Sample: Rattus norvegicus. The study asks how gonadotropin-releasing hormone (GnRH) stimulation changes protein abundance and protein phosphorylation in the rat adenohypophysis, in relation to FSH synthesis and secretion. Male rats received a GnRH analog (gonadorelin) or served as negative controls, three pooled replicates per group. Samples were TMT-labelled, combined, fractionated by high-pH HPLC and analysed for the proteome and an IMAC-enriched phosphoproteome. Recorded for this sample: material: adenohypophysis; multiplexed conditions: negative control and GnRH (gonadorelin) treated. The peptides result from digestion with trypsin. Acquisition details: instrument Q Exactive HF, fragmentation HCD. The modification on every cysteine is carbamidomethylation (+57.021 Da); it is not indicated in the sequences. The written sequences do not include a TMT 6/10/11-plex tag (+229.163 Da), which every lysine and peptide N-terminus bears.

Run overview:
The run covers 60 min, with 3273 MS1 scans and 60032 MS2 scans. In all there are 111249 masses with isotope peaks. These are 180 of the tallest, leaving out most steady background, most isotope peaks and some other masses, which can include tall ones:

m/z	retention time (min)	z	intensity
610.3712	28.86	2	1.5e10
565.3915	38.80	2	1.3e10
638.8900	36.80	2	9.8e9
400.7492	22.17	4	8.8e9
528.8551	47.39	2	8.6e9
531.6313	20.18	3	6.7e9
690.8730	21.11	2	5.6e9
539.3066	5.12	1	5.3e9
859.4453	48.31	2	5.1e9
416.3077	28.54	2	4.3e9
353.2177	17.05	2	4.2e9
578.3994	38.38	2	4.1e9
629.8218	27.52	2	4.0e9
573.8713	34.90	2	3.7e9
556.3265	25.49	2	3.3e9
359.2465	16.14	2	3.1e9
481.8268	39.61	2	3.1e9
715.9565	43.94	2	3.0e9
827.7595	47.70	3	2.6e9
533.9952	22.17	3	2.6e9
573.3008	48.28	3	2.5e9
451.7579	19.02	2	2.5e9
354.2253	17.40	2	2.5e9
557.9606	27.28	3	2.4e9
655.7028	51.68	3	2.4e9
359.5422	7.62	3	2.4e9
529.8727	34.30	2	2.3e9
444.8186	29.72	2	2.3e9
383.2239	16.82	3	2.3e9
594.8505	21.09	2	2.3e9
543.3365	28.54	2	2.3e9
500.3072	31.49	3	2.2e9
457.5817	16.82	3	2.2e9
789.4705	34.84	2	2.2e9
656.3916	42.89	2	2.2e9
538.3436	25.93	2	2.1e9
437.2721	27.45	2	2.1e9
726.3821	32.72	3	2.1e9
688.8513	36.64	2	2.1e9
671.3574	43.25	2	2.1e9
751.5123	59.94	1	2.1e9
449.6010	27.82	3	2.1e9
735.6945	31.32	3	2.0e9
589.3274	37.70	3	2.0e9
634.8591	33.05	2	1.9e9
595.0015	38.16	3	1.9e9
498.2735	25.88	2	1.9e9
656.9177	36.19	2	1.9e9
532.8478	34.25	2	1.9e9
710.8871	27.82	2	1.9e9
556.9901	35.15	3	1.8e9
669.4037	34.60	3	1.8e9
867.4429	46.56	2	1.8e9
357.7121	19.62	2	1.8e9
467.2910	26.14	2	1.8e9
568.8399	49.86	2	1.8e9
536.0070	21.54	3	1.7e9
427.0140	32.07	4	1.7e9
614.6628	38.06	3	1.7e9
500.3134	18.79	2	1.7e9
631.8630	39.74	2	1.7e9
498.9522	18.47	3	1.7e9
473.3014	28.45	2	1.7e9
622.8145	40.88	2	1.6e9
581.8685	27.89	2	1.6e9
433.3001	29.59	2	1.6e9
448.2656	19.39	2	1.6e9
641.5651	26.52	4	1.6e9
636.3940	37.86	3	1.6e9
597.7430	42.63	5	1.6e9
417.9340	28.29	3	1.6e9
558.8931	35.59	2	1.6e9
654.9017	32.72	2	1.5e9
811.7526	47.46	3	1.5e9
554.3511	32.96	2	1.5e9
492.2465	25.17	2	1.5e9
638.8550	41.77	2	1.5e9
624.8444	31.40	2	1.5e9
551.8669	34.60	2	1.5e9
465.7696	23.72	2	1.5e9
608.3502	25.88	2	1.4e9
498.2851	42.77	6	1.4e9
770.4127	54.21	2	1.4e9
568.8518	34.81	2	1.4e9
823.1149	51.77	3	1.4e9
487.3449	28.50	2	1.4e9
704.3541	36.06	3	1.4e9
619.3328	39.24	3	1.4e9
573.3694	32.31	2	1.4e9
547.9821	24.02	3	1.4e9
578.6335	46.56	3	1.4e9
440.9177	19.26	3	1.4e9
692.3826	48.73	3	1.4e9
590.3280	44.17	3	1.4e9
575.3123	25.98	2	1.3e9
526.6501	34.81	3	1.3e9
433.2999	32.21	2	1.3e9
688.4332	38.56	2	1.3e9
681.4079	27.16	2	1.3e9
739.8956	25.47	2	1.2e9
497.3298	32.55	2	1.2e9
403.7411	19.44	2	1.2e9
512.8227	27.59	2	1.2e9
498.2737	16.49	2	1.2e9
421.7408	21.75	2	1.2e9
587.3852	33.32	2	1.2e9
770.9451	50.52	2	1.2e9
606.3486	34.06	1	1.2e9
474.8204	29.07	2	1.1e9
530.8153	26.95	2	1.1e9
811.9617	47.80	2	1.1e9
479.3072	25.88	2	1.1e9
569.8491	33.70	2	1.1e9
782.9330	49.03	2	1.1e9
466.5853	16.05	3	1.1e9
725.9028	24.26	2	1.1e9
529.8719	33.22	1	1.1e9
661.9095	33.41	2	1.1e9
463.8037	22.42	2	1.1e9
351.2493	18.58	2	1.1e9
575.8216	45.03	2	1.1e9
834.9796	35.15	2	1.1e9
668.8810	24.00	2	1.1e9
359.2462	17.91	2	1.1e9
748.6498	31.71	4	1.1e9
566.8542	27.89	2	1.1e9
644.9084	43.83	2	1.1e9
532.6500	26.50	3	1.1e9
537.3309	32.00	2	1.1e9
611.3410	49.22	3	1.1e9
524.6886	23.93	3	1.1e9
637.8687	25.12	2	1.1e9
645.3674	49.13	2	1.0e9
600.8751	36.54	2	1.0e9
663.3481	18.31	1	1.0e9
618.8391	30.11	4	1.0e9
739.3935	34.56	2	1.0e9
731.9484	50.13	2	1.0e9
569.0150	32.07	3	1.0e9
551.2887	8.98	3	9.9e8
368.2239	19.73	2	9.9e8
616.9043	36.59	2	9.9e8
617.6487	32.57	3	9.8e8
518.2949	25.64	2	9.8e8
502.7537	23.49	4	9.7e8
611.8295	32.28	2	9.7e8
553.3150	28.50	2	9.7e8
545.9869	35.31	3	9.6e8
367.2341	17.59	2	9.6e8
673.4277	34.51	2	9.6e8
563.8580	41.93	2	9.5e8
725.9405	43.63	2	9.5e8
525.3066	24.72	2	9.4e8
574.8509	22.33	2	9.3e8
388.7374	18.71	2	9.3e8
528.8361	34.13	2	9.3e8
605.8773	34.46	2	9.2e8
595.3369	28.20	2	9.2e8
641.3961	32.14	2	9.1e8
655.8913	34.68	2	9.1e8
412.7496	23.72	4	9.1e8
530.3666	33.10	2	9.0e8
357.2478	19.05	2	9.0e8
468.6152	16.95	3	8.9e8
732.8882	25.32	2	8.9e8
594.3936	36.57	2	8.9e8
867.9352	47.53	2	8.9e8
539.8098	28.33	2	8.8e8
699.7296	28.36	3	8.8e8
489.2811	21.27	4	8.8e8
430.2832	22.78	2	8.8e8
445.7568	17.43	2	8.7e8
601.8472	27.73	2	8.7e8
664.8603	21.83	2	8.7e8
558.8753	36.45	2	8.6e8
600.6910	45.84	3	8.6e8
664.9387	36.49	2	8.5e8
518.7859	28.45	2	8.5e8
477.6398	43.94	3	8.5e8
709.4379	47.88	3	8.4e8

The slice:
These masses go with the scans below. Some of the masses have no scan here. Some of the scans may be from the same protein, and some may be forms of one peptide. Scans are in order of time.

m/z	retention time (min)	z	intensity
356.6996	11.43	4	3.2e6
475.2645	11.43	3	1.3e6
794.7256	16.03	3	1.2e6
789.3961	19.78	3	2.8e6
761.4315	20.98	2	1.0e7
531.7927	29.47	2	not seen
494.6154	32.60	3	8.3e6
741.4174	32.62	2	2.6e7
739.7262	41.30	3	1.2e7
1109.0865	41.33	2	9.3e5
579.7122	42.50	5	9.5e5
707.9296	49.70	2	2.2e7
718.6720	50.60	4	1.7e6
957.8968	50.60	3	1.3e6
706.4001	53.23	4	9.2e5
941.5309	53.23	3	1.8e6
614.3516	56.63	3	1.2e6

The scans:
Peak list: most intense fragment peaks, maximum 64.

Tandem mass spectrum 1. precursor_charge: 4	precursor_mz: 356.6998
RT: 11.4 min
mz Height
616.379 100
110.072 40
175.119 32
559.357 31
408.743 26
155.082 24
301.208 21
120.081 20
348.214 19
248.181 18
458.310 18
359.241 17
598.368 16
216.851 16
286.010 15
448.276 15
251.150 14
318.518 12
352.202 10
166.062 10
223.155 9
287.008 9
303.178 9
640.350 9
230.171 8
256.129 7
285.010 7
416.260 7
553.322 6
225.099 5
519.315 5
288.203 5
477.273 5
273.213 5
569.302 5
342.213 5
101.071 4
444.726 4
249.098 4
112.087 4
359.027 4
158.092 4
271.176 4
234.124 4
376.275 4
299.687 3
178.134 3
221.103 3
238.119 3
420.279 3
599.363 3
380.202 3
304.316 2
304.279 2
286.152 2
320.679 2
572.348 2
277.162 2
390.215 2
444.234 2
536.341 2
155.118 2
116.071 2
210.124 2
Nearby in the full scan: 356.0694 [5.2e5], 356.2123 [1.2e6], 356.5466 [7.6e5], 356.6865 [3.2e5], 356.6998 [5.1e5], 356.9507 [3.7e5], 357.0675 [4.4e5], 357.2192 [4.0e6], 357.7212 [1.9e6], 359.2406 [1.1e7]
Peptide: AFAQHSHLQR
P(correct): 99%
Competing matches: -
Peak assignments: y1 175.119, y2 303.178, y3 416.260, y4 553.322, y4++ 277.162, y5 640.350, y5++ 320.679, b1 301.208, b2 448.276, b3 519.315, y1-NH3 158.092, y2-NH3 286.152, y6-H2O++ 380.202, y7-H2O++ 444.234, y7-NH3++ 444.726, a1 273.213, a2 420.279, precursor-H2O++++ 352.202, immonium Q 101.071, immonium H 110.072, immonium R-NH3 112.087, immonium F 120.081, intact tag 230.171

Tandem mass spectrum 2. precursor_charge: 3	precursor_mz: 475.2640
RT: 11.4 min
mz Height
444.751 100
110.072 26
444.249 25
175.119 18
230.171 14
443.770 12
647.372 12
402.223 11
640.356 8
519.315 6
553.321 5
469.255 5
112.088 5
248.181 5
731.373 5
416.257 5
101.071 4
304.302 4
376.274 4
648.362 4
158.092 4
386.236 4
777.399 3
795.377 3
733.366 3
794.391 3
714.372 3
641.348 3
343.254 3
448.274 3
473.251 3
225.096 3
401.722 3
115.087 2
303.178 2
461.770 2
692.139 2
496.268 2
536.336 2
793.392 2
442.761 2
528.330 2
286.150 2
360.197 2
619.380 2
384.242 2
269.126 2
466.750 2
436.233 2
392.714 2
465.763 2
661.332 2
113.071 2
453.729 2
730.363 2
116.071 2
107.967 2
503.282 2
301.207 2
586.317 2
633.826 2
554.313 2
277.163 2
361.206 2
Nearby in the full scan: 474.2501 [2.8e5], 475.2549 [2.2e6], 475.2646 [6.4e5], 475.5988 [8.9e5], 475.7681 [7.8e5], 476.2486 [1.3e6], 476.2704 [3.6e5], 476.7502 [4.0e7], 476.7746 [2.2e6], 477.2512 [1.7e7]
Same neutral mass as scan 1, in a different charge state and at about the same time. The peaks in common include scan 1's b2, b3, y1, y2, y3, y4, y4++ and y5.
Peptide: AFAQHSHLQR
P(correct): 99%
Competing matches: -
Peak assignments: y1 175.119, y2 303.178, y3 416.257, y4 553.321, y4++ 277.163, y5 640.356, y6 777.399, b1 301.207, b2 448.274, b3 519.315, b4 647.372, b5++ 392.714, b6++ 436.233, y1-NH3 158.092, y2-NH3 286.150, a4 619.380, precursor-H2O+++ 469.255, immonium Q 101.071, immonium H 110.072, immonium R-NH3 112.088, intact tag 230.171

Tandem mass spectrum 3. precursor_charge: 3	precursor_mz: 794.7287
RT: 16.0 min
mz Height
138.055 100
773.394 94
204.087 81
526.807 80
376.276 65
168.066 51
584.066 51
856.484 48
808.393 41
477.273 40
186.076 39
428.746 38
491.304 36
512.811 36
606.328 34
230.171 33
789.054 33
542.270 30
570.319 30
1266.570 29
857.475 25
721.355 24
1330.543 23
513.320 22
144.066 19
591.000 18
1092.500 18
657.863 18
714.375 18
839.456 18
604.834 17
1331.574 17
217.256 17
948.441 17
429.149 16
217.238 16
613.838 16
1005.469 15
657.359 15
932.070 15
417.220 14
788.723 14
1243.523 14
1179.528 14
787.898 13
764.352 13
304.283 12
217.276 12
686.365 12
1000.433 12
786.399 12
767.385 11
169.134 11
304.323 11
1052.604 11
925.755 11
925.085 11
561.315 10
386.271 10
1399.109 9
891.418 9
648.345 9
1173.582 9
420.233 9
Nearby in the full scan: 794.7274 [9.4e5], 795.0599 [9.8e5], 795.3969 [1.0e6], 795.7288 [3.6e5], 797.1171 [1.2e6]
Peptide: RSPATNPVSSSGGM[Oxidation]SDDDK
P(correct): 99%
Competing matches: -
Peak assignments: y1 376.276, y2 491.304, y3 606.328, y4 721.355, y5 808.393, y10 1243.523, b1 386.271, b6 856.484, b6++ 428.746, b7++ 477.273, b8 1052.604, b8++ 526.807, b9++ 570.319, b10++ 613.838, b11++ 657.359, b13++ 714.375, b14++ 787.898, y7-CH4SO 948.441, y8-CH4SO 1005.469, y9-CH4SO 1092.500, y10-CH4SO 1179.528, y11-CH4SO 1266.570, b6-NH3 839.456, b6-NH3++ 420.233, b9-H2O++ 561.315, b10-H2O++ 604.834, b11-H2O++ 648.345, precursor-CH4SO+++ 773.394, precursor-H2O+++ 788.723, precursor-NH3+++ 789.054, intact tag 230.171, b11++ iso1 657.863

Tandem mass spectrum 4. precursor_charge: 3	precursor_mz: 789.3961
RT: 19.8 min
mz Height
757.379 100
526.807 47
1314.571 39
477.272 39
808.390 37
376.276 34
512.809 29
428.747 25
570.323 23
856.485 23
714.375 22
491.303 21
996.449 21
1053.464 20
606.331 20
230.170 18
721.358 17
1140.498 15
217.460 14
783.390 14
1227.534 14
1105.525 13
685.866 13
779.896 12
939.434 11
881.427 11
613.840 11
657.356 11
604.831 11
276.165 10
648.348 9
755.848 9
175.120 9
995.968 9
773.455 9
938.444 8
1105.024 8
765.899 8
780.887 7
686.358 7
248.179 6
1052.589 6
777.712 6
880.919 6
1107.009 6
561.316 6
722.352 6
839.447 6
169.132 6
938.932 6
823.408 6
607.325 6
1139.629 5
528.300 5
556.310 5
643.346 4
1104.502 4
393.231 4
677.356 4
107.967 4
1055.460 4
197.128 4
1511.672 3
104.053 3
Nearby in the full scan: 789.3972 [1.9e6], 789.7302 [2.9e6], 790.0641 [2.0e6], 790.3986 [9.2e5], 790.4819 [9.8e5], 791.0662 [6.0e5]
Against scan 3, this peptide measures about 16.00 Da lighter. The peaks in common include scan 3's b10++, b11++, b13++, y1, y2, y3, y4 and y5. Moved by the same mass, divided by the ion's charge: scan 3's b14++ to 779.896, y10 to 1227.534.
Peptide: RSPATNPVSSSGGMSDDDK
P(correct): 99%
Competing matches: -
Peak assignments: y1 376.276, y2 491.303, y3 606.331, y4 721.358, y5 808.390, y6 939.434, y7 996.449, y8 1053.464, y9 1140.498, y10 1227.534, y11 1314.571, y13++ 755.848, b6 856.485, b6++ 428.747, b7++ 477.272, b8++ 526.807, b9 1139.629, b9++ 570.323, b10++ 613.840, b11++ 657.356, b12++ 685.866, b13++ 714.375, b14++ 779.896, b15++ 823.408, b16++ 880.919, b17++ 938.444, y17-NH3++ 938.932, b9-H2O++ 561.316, b10-H2O++ 604.831, b11-H2O++ 648.348, b12-NH3++ 677.356, precursor-H2O+++ 783.390, int(PV-CO) 169.132, int(PV) 197.128, immonium M 104.053, intact tag 230.170, b16++ iso1 881.427

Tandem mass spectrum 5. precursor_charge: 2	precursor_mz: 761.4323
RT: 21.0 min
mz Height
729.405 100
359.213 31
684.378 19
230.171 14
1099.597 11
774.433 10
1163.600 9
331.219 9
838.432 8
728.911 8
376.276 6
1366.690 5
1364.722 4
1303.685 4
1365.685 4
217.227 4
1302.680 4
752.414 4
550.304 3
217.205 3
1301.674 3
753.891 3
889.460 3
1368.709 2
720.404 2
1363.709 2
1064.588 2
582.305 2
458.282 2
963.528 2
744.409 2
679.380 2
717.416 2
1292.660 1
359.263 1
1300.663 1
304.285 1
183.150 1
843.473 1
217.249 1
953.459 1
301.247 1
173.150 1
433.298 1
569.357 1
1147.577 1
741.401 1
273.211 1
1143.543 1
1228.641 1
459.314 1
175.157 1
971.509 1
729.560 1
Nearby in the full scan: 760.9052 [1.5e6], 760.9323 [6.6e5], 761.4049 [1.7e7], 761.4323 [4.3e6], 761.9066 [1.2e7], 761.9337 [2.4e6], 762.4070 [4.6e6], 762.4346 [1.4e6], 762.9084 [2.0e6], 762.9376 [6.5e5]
Peptide: EVTGGAVSSEK
P(correct): 99%
Competing matches: -
Peak assignments: y1 376.276, y4 679.380, y8 963.528, y9 1064.588, b1 359.213, b2 458.282, b6 744.409, b7 843.473, a1 331.219, precursor-H2O++ 752.414, intact tag 230.171

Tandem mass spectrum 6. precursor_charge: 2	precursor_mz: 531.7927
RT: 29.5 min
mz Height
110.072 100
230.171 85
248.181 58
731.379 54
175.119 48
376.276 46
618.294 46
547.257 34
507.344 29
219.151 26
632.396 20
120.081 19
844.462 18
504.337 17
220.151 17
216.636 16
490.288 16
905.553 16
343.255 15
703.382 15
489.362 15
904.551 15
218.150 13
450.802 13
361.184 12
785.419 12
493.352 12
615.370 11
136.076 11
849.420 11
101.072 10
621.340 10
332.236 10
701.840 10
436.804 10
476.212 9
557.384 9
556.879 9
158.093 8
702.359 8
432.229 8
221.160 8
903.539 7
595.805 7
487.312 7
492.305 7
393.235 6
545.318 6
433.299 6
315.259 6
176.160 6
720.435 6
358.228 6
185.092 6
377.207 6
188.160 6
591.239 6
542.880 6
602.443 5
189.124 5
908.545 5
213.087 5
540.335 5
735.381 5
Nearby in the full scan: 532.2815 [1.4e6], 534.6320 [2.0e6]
Peptide: no peptide assigned

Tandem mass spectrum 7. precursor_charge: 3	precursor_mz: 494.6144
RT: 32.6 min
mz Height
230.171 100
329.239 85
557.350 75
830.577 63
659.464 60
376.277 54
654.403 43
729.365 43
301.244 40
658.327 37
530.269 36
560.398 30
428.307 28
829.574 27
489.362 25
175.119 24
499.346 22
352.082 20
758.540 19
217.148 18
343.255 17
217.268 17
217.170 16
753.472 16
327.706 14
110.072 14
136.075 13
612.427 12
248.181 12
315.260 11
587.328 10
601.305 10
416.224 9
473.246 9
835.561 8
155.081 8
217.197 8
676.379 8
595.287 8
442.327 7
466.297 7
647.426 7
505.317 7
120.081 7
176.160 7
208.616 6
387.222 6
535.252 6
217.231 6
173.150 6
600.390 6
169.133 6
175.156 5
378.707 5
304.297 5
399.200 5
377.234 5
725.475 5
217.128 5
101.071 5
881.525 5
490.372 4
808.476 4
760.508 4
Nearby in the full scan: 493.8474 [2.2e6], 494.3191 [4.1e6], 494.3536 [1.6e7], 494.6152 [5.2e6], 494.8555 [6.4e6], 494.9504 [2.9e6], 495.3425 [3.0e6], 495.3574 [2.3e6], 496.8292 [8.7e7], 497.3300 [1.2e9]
Peptide: LVDPVAGAGGPGSR
P(correct): 99%
Competing matches: -
Peak assignments: y1 175.119, y4 416.224, y4++ 208.616, y5 473.246, y6 530.269, y7 601.305, y8 658.327, y9 729.365, b1 343.255, b2 442.327, b3 557.350, b4 654.403, b5 753.472, b7 881.525, y4-NH3 399.200, a1 315.260, a5 725.475, intact tag 230.171

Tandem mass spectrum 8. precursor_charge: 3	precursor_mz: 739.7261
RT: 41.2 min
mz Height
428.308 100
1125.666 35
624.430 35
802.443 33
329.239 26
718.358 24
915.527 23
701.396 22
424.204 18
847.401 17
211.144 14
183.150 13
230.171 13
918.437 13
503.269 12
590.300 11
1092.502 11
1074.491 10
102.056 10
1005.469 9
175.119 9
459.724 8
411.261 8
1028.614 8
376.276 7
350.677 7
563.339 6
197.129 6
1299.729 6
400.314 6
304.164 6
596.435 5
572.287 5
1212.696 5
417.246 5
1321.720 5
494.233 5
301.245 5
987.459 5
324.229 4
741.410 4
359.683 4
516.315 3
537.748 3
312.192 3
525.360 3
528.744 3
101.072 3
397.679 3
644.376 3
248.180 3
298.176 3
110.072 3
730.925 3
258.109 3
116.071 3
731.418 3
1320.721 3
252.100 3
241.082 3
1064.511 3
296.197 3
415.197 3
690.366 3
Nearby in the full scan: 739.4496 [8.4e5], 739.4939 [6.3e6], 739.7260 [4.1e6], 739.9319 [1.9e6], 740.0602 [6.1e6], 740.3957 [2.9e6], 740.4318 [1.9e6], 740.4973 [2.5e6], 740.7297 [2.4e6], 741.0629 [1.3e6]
Peptide: DASSQEASSPLLTGQVLER
P(correct): 99%
Competing matches: -
Peak assignments: y1 175.119, y2 304.164, y3 417.246, y4 516.315, y5 644.376, y6 701.396, y7 802.443, y8 915.527, y9 1028.614, y10 1125.666, y10++ 563.339, y11 1212.696, y12 1299.729, b3 503.269, b4 590.300, b5 718.358, b6 847.401, b7 918.437, b8 1005.469, b9 1092.502, y14-H2O++ 741.410, b4-H2O 572.287, b8-H2O 987.459, b9-H2O 1074.491, a5 690.366, a9 1064.511, int(PL-CO) 183.150, int(PL) 211.144, int(QE) 258.109, int(SPL) 298.176, int(PLL) 324.229, int(SPLL) 411.261, immonium Q 101.072, immonium E 102.056, intact tag 230.171

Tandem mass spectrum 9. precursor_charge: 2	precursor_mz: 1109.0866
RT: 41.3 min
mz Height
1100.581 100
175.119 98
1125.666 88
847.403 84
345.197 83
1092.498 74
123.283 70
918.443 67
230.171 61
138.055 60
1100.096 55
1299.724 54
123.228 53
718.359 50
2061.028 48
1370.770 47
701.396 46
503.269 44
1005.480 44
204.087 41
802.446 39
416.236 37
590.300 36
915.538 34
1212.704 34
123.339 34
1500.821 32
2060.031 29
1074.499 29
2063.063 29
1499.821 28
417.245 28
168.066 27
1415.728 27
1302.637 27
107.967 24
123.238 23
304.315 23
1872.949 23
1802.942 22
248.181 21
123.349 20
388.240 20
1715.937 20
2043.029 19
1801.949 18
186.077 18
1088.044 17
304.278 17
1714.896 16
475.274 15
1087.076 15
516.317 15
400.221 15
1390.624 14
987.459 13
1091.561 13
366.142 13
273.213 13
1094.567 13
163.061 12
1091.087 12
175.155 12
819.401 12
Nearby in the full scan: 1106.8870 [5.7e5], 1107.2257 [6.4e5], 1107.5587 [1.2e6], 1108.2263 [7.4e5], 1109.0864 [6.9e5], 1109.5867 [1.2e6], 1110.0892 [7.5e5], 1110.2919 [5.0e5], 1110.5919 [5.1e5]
The same neutral mass as scan 8, at another charge and at about the same time. The peaks in common include scan 8's y3, y4, y6, y7, y8, y10, y11 and y12.
Peptide: DASSQEASSPLLTGQVLER
P(correct): 99%
Competing matches: -
Peak assignments: y1 175.119, y3 417.245, y4 516.317, y6 701.396, y7 802.446, y8 915.538, y10 1125.666, y11 1212.704, y12 1299.724, y13 1370.770, y14 1499.821, y16 1714.896, y17 1801.949, y18 1872.949, b1 345.197, b2 416.236, b3 503.269, b4 590.300, b5 718.359, b6 847.403, b7 918.443, b8 1005.480, b9 1092.498, b11 1302.637, b12 1415.728, b18 2043.029, y3-NH3 400.221, b8-H2O 987.459, b9-H2O 1074.499, a2 388.240, a3 475.274, precursor-H2O++ 1100.096, precursor-NH3++ 1100.581, intact tag 230.171, y14 iso1 1500.821, y17 iso1 1802.942

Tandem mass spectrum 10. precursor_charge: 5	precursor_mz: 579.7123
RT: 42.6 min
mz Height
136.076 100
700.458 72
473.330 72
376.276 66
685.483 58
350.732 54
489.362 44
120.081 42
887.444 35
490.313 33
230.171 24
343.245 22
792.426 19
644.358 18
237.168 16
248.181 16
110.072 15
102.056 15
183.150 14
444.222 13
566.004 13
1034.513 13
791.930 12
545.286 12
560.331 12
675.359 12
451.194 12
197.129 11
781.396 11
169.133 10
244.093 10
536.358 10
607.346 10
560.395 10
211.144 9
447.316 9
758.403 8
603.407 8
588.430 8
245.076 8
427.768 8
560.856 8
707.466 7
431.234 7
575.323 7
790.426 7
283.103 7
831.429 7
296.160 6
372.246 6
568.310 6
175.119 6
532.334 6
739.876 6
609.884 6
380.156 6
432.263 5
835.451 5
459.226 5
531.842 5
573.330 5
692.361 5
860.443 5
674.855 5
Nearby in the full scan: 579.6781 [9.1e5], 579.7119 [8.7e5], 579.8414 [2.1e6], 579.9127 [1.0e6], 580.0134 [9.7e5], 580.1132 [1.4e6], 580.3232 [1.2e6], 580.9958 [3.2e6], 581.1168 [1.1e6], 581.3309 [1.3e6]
Peptide: KVTFQGVGDEDDEDEISVPK
P(correct): 60%
Competing matches: something unlisted (40%)
Peak assignments: y1 376.276, y2 473.330, y2++ 237.168, b5++ 531.842, b7++ 609.884, immonium E 102.056, immonium F 120.081, intact tag 230.171

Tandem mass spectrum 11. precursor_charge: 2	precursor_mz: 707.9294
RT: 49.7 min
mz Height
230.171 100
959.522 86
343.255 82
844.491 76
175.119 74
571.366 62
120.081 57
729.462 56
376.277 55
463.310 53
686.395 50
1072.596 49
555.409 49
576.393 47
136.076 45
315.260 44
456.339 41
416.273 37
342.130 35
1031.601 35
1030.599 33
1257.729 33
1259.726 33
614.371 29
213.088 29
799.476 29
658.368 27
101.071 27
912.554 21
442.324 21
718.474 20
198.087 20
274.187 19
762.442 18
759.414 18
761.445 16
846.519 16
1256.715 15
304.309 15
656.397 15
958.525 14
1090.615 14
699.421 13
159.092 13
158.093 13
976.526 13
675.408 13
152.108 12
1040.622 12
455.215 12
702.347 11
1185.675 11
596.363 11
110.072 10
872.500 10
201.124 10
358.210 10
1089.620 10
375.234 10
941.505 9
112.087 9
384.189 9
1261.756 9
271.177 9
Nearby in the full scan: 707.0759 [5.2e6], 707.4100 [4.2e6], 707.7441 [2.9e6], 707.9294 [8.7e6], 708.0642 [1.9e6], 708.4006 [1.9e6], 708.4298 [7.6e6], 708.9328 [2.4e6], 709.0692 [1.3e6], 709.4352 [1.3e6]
Peptide: IIN[Deamidated]DLLQSLR
P(correct): 99%
Competing matches: -
Peak assignments: y1 175.119, y3 375.234, y6 729.462, y7 844.491, y8 959.522, y9 1072.596, b1 343.255, b2 456.339, b3 571.366, b4 686.395, b5 799.476, b6 912.554, b7 1040.622, y1-NH3 158.093, y2-NH3 271.177, y3-NH3 358.210, y8-H2O 941.505, a1 315.260, precursor-NH3++ 699.421, int(SL) 201.124, immonium Q 101.071, immonium R-NH3 112.087, intact tag 230.171

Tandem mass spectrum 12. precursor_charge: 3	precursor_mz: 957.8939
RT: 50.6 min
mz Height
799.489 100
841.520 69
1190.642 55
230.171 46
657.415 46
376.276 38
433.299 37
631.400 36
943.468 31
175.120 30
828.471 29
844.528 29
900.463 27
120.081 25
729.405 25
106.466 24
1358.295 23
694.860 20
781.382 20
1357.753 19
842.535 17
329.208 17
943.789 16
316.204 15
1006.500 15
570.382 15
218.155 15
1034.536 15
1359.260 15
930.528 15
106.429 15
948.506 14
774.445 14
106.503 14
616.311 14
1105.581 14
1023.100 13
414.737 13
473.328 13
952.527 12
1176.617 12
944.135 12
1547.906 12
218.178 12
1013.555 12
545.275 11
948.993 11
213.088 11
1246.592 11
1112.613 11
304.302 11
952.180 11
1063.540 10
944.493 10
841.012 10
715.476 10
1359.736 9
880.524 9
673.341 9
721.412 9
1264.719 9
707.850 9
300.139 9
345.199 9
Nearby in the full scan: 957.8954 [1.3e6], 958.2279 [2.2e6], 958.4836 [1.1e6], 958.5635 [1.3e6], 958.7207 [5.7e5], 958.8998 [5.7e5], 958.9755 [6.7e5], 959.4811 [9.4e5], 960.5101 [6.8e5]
Peptide: DAEALVGQVLVKPYVSEVIVER
P(correct): 99%
Competing matches: -
Peak assignments: y1 175.120, y8 930.528, y10 1190.642, y11 1547.906, y11++ 774.445, y13++ 880.524, b1 345.199, b3 545.275, b4 616.311, b5 729.405, b6 828.471, b8 1013.555, b9 1112.613, b12++ 841.520, intact tag 230.171

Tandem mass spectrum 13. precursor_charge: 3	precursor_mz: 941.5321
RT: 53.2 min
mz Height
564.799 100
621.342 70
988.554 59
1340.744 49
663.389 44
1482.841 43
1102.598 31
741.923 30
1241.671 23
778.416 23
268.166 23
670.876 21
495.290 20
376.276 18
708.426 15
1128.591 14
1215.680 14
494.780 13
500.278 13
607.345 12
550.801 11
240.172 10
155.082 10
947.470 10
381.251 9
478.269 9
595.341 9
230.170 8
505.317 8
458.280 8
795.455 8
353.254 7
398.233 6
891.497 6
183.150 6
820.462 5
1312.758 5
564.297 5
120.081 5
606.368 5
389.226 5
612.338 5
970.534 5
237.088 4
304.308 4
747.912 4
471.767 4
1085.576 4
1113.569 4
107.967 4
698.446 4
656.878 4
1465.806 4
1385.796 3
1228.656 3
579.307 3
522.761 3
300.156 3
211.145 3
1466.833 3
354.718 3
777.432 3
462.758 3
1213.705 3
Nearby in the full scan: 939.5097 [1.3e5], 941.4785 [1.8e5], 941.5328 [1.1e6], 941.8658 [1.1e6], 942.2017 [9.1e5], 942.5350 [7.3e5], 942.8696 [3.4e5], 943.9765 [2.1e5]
Peptide: IDHLSFGELVPGIINPLDGTEK
P(correct): 99%
Competing matches: -
Peak assignments: y1 376.276, y2 505.317, y3 606.368, y4 663.389, y5 778.416, y6 891.497, y7 988.554, y7++ 494.780, y8 1102.598, y9 1215.680, y11 1385.796, y12 1482.841, y12++ 741.923, b2 458.280, b3 595.341, b4 708.426, b4++ 354.718, b5 795.455, b5++ 398.233, b6++ 471.767, b7++ 500.278, b8 1128.591, b8++ 564.799, b9 1241.671, b9++ 621.342, b10 1340.744, b10++ 670.876, b12++ 747.912, y7-H2O 970.534, y8-NH3 1085.576, y12-NH3 1465.806, b5-H2O++ 389.226, b6-H2O++ 462.758, b9-H2O++ 612.338, int(PG) 155.082, int(PL-CO) 183.150, int(PL) 211.145, int(PGI) 268.166, int(GEL) 300.156, int(PGII) 381.251, int(PGIIN) 495.290, immonium F 120.081, intact tag 230.170

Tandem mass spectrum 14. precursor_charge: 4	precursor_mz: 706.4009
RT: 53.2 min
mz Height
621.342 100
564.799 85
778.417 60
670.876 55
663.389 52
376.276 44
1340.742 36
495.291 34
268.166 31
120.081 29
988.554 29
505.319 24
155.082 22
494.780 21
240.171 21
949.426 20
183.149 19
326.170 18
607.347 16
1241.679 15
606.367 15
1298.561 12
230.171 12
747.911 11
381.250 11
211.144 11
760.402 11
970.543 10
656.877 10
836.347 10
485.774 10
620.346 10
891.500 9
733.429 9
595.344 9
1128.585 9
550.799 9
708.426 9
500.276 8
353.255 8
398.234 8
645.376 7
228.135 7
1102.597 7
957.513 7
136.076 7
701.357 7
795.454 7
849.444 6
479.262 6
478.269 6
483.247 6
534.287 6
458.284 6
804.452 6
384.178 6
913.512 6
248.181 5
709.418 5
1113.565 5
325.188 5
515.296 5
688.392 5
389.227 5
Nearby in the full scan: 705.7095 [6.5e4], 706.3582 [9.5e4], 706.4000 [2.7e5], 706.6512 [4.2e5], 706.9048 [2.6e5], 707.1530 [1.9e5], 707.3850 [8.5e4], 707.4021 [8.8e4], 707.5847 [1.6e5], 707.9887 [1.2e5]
The same neutral mass as scan 13, at another charge and at about the same time. Shared peaks include scan 13's y2, y3, y4, y5, y6, y7, y7++ and y8.
Peptide: IDHLSFGELVPGIINPLDGTEK
P(correct): 99%
Competing matches: -
Peak assignments: y1 376.276, y2 505.319, y3 606.367, y4 663.389, y5 778.417, y6 891.500, y7 988.554, y7++ 494.780, y8 1102.597, b2 458.284, b3 595.344, b4 708.426, b5 795.454, b5++ 398.234, b7++ 500.276, b8 1128.585, b8++ 564.799, b9 1241.679, b9++ 621.342, b10 1340.742, b10++ 670.876, b12++ 747.911, b13++ 804.452, y4-H2O 645.376, y5-H2O 760.402, y7-H2O 970.543, y7-H2O++ 485.774, b5-H2O++ 389.227, int(PG) 155.082, int(PL-CO) 183.149, int(PL) 211.144, int(IN) 228.135, int(PGI) 268.166, int(INP) 325.188, int(PLD) 326.170, int(PGII) 381.250, int(PGIIN) 495.291, immonium F 120.081, intact tag 230.171

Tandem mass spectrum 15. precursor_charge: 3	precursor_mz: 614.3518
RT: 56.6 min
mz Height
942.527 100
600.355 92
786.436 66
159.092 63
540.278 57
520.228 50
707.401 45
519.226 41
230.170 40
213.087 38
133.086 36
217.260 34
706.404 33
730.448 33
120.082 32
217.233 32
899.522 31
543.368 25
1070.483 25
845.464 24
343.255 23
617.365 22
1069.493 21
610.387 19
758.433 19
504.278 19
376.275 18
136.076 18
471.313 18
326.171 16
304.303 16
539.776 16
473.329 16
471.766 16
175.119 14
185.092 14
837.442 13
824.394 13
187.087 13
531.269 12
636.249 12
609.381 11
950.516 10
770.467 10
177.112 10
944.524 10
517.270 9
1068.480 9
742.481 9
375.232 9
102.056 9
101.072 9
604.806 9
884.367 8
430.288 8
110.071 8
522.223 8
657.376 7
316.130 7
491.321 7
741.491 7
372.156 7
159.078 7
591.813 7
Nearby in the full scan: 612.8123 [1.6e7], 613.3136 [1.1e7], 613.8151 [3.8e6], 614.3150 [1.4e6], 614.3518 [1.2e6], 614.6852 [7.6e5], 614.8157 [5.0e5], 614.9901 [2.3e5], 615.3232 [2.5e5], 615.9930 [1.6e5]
Peptide: LQEWLPDLLETVR
P(correct): 99%
Competing matches: -
Peak assignments: y1 175.119, y3 375.232, y4 504.278, y5 617.365, y6 730.448, y8 942.527, y8++ 471.766, b1 343.255, b2 471.313, b3 600.355, b4 786.436, b5 899.522, int(LPD) 326.171, immonium Q 101.072, immonium E 102.056, immonium W 159.092, intact tag 230.170

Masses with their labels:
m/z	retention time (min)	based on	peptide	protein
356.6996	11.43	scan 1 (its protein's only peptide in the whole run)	AFAQHSHLQR	Zinc finger protein 431-like (A0A8I5ZQK4) (rests on one peptide)
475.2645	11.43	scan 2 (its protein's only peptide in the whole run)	AFAQHSHLQR	Zinc finger protein 431-like (A0A8I5ZQK4) (rests on one peptide)
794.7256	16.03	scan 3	RSPATNPVSSSGGM[Oxidation]SDDDK	Cog2
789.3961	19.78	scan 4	RSPATNPVSSSGGMSDDDK	Cog2
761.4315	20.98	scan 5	EVTGGAVSSEK	Cog2
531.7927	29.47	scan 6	unlabelled	-
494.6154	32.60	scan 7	LVDPVAGAGGPGSR	Cd2bp2
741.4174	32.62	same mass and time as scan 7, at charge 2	LVDPVAGAGGPGSR	Cd2bp2
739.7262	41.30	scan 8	DASSQEASSPLLTGQVLER	Cog2
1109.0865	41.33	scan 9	DASSQEASSPLLTGQVLER	Cog2
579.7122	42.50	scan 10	KVTFQGVGDEDDEDEISVPK (uncertain)	Cd2bp2, if the peptide is right
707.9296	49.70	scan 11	IIN[Deamidated]DLLQSLR	Khsrp
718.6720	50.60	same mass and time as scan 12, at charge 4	DAEALVGQVLVKPYVSEVIVER	Cog2
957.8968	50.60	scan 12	DAEALVGQVLVKPYVSEVIVER	Cog2
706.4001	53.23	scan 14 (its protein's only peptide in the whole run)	IDHLSFGELVPGIINPLDGTEK	Ergic2 (rests on one peptide)
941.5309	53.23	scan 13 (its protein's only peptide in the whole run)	IDHLSFGELVPGIINPLDGTEK	Ergic2 (rests on one peptide)
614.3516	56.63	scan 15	LQEWLPDLLETVR	Cog2

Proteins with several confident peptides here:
- Scans 3, 4, 5, 8, 9, 12 and 15: 5 peptides of Conserved oligomeric Golgi complex subunit 2 (Cog2, A6KJ08). These scans cover residues 154-172, 242-263, 292-302, 515-527 and 664-682 of its 730 residues.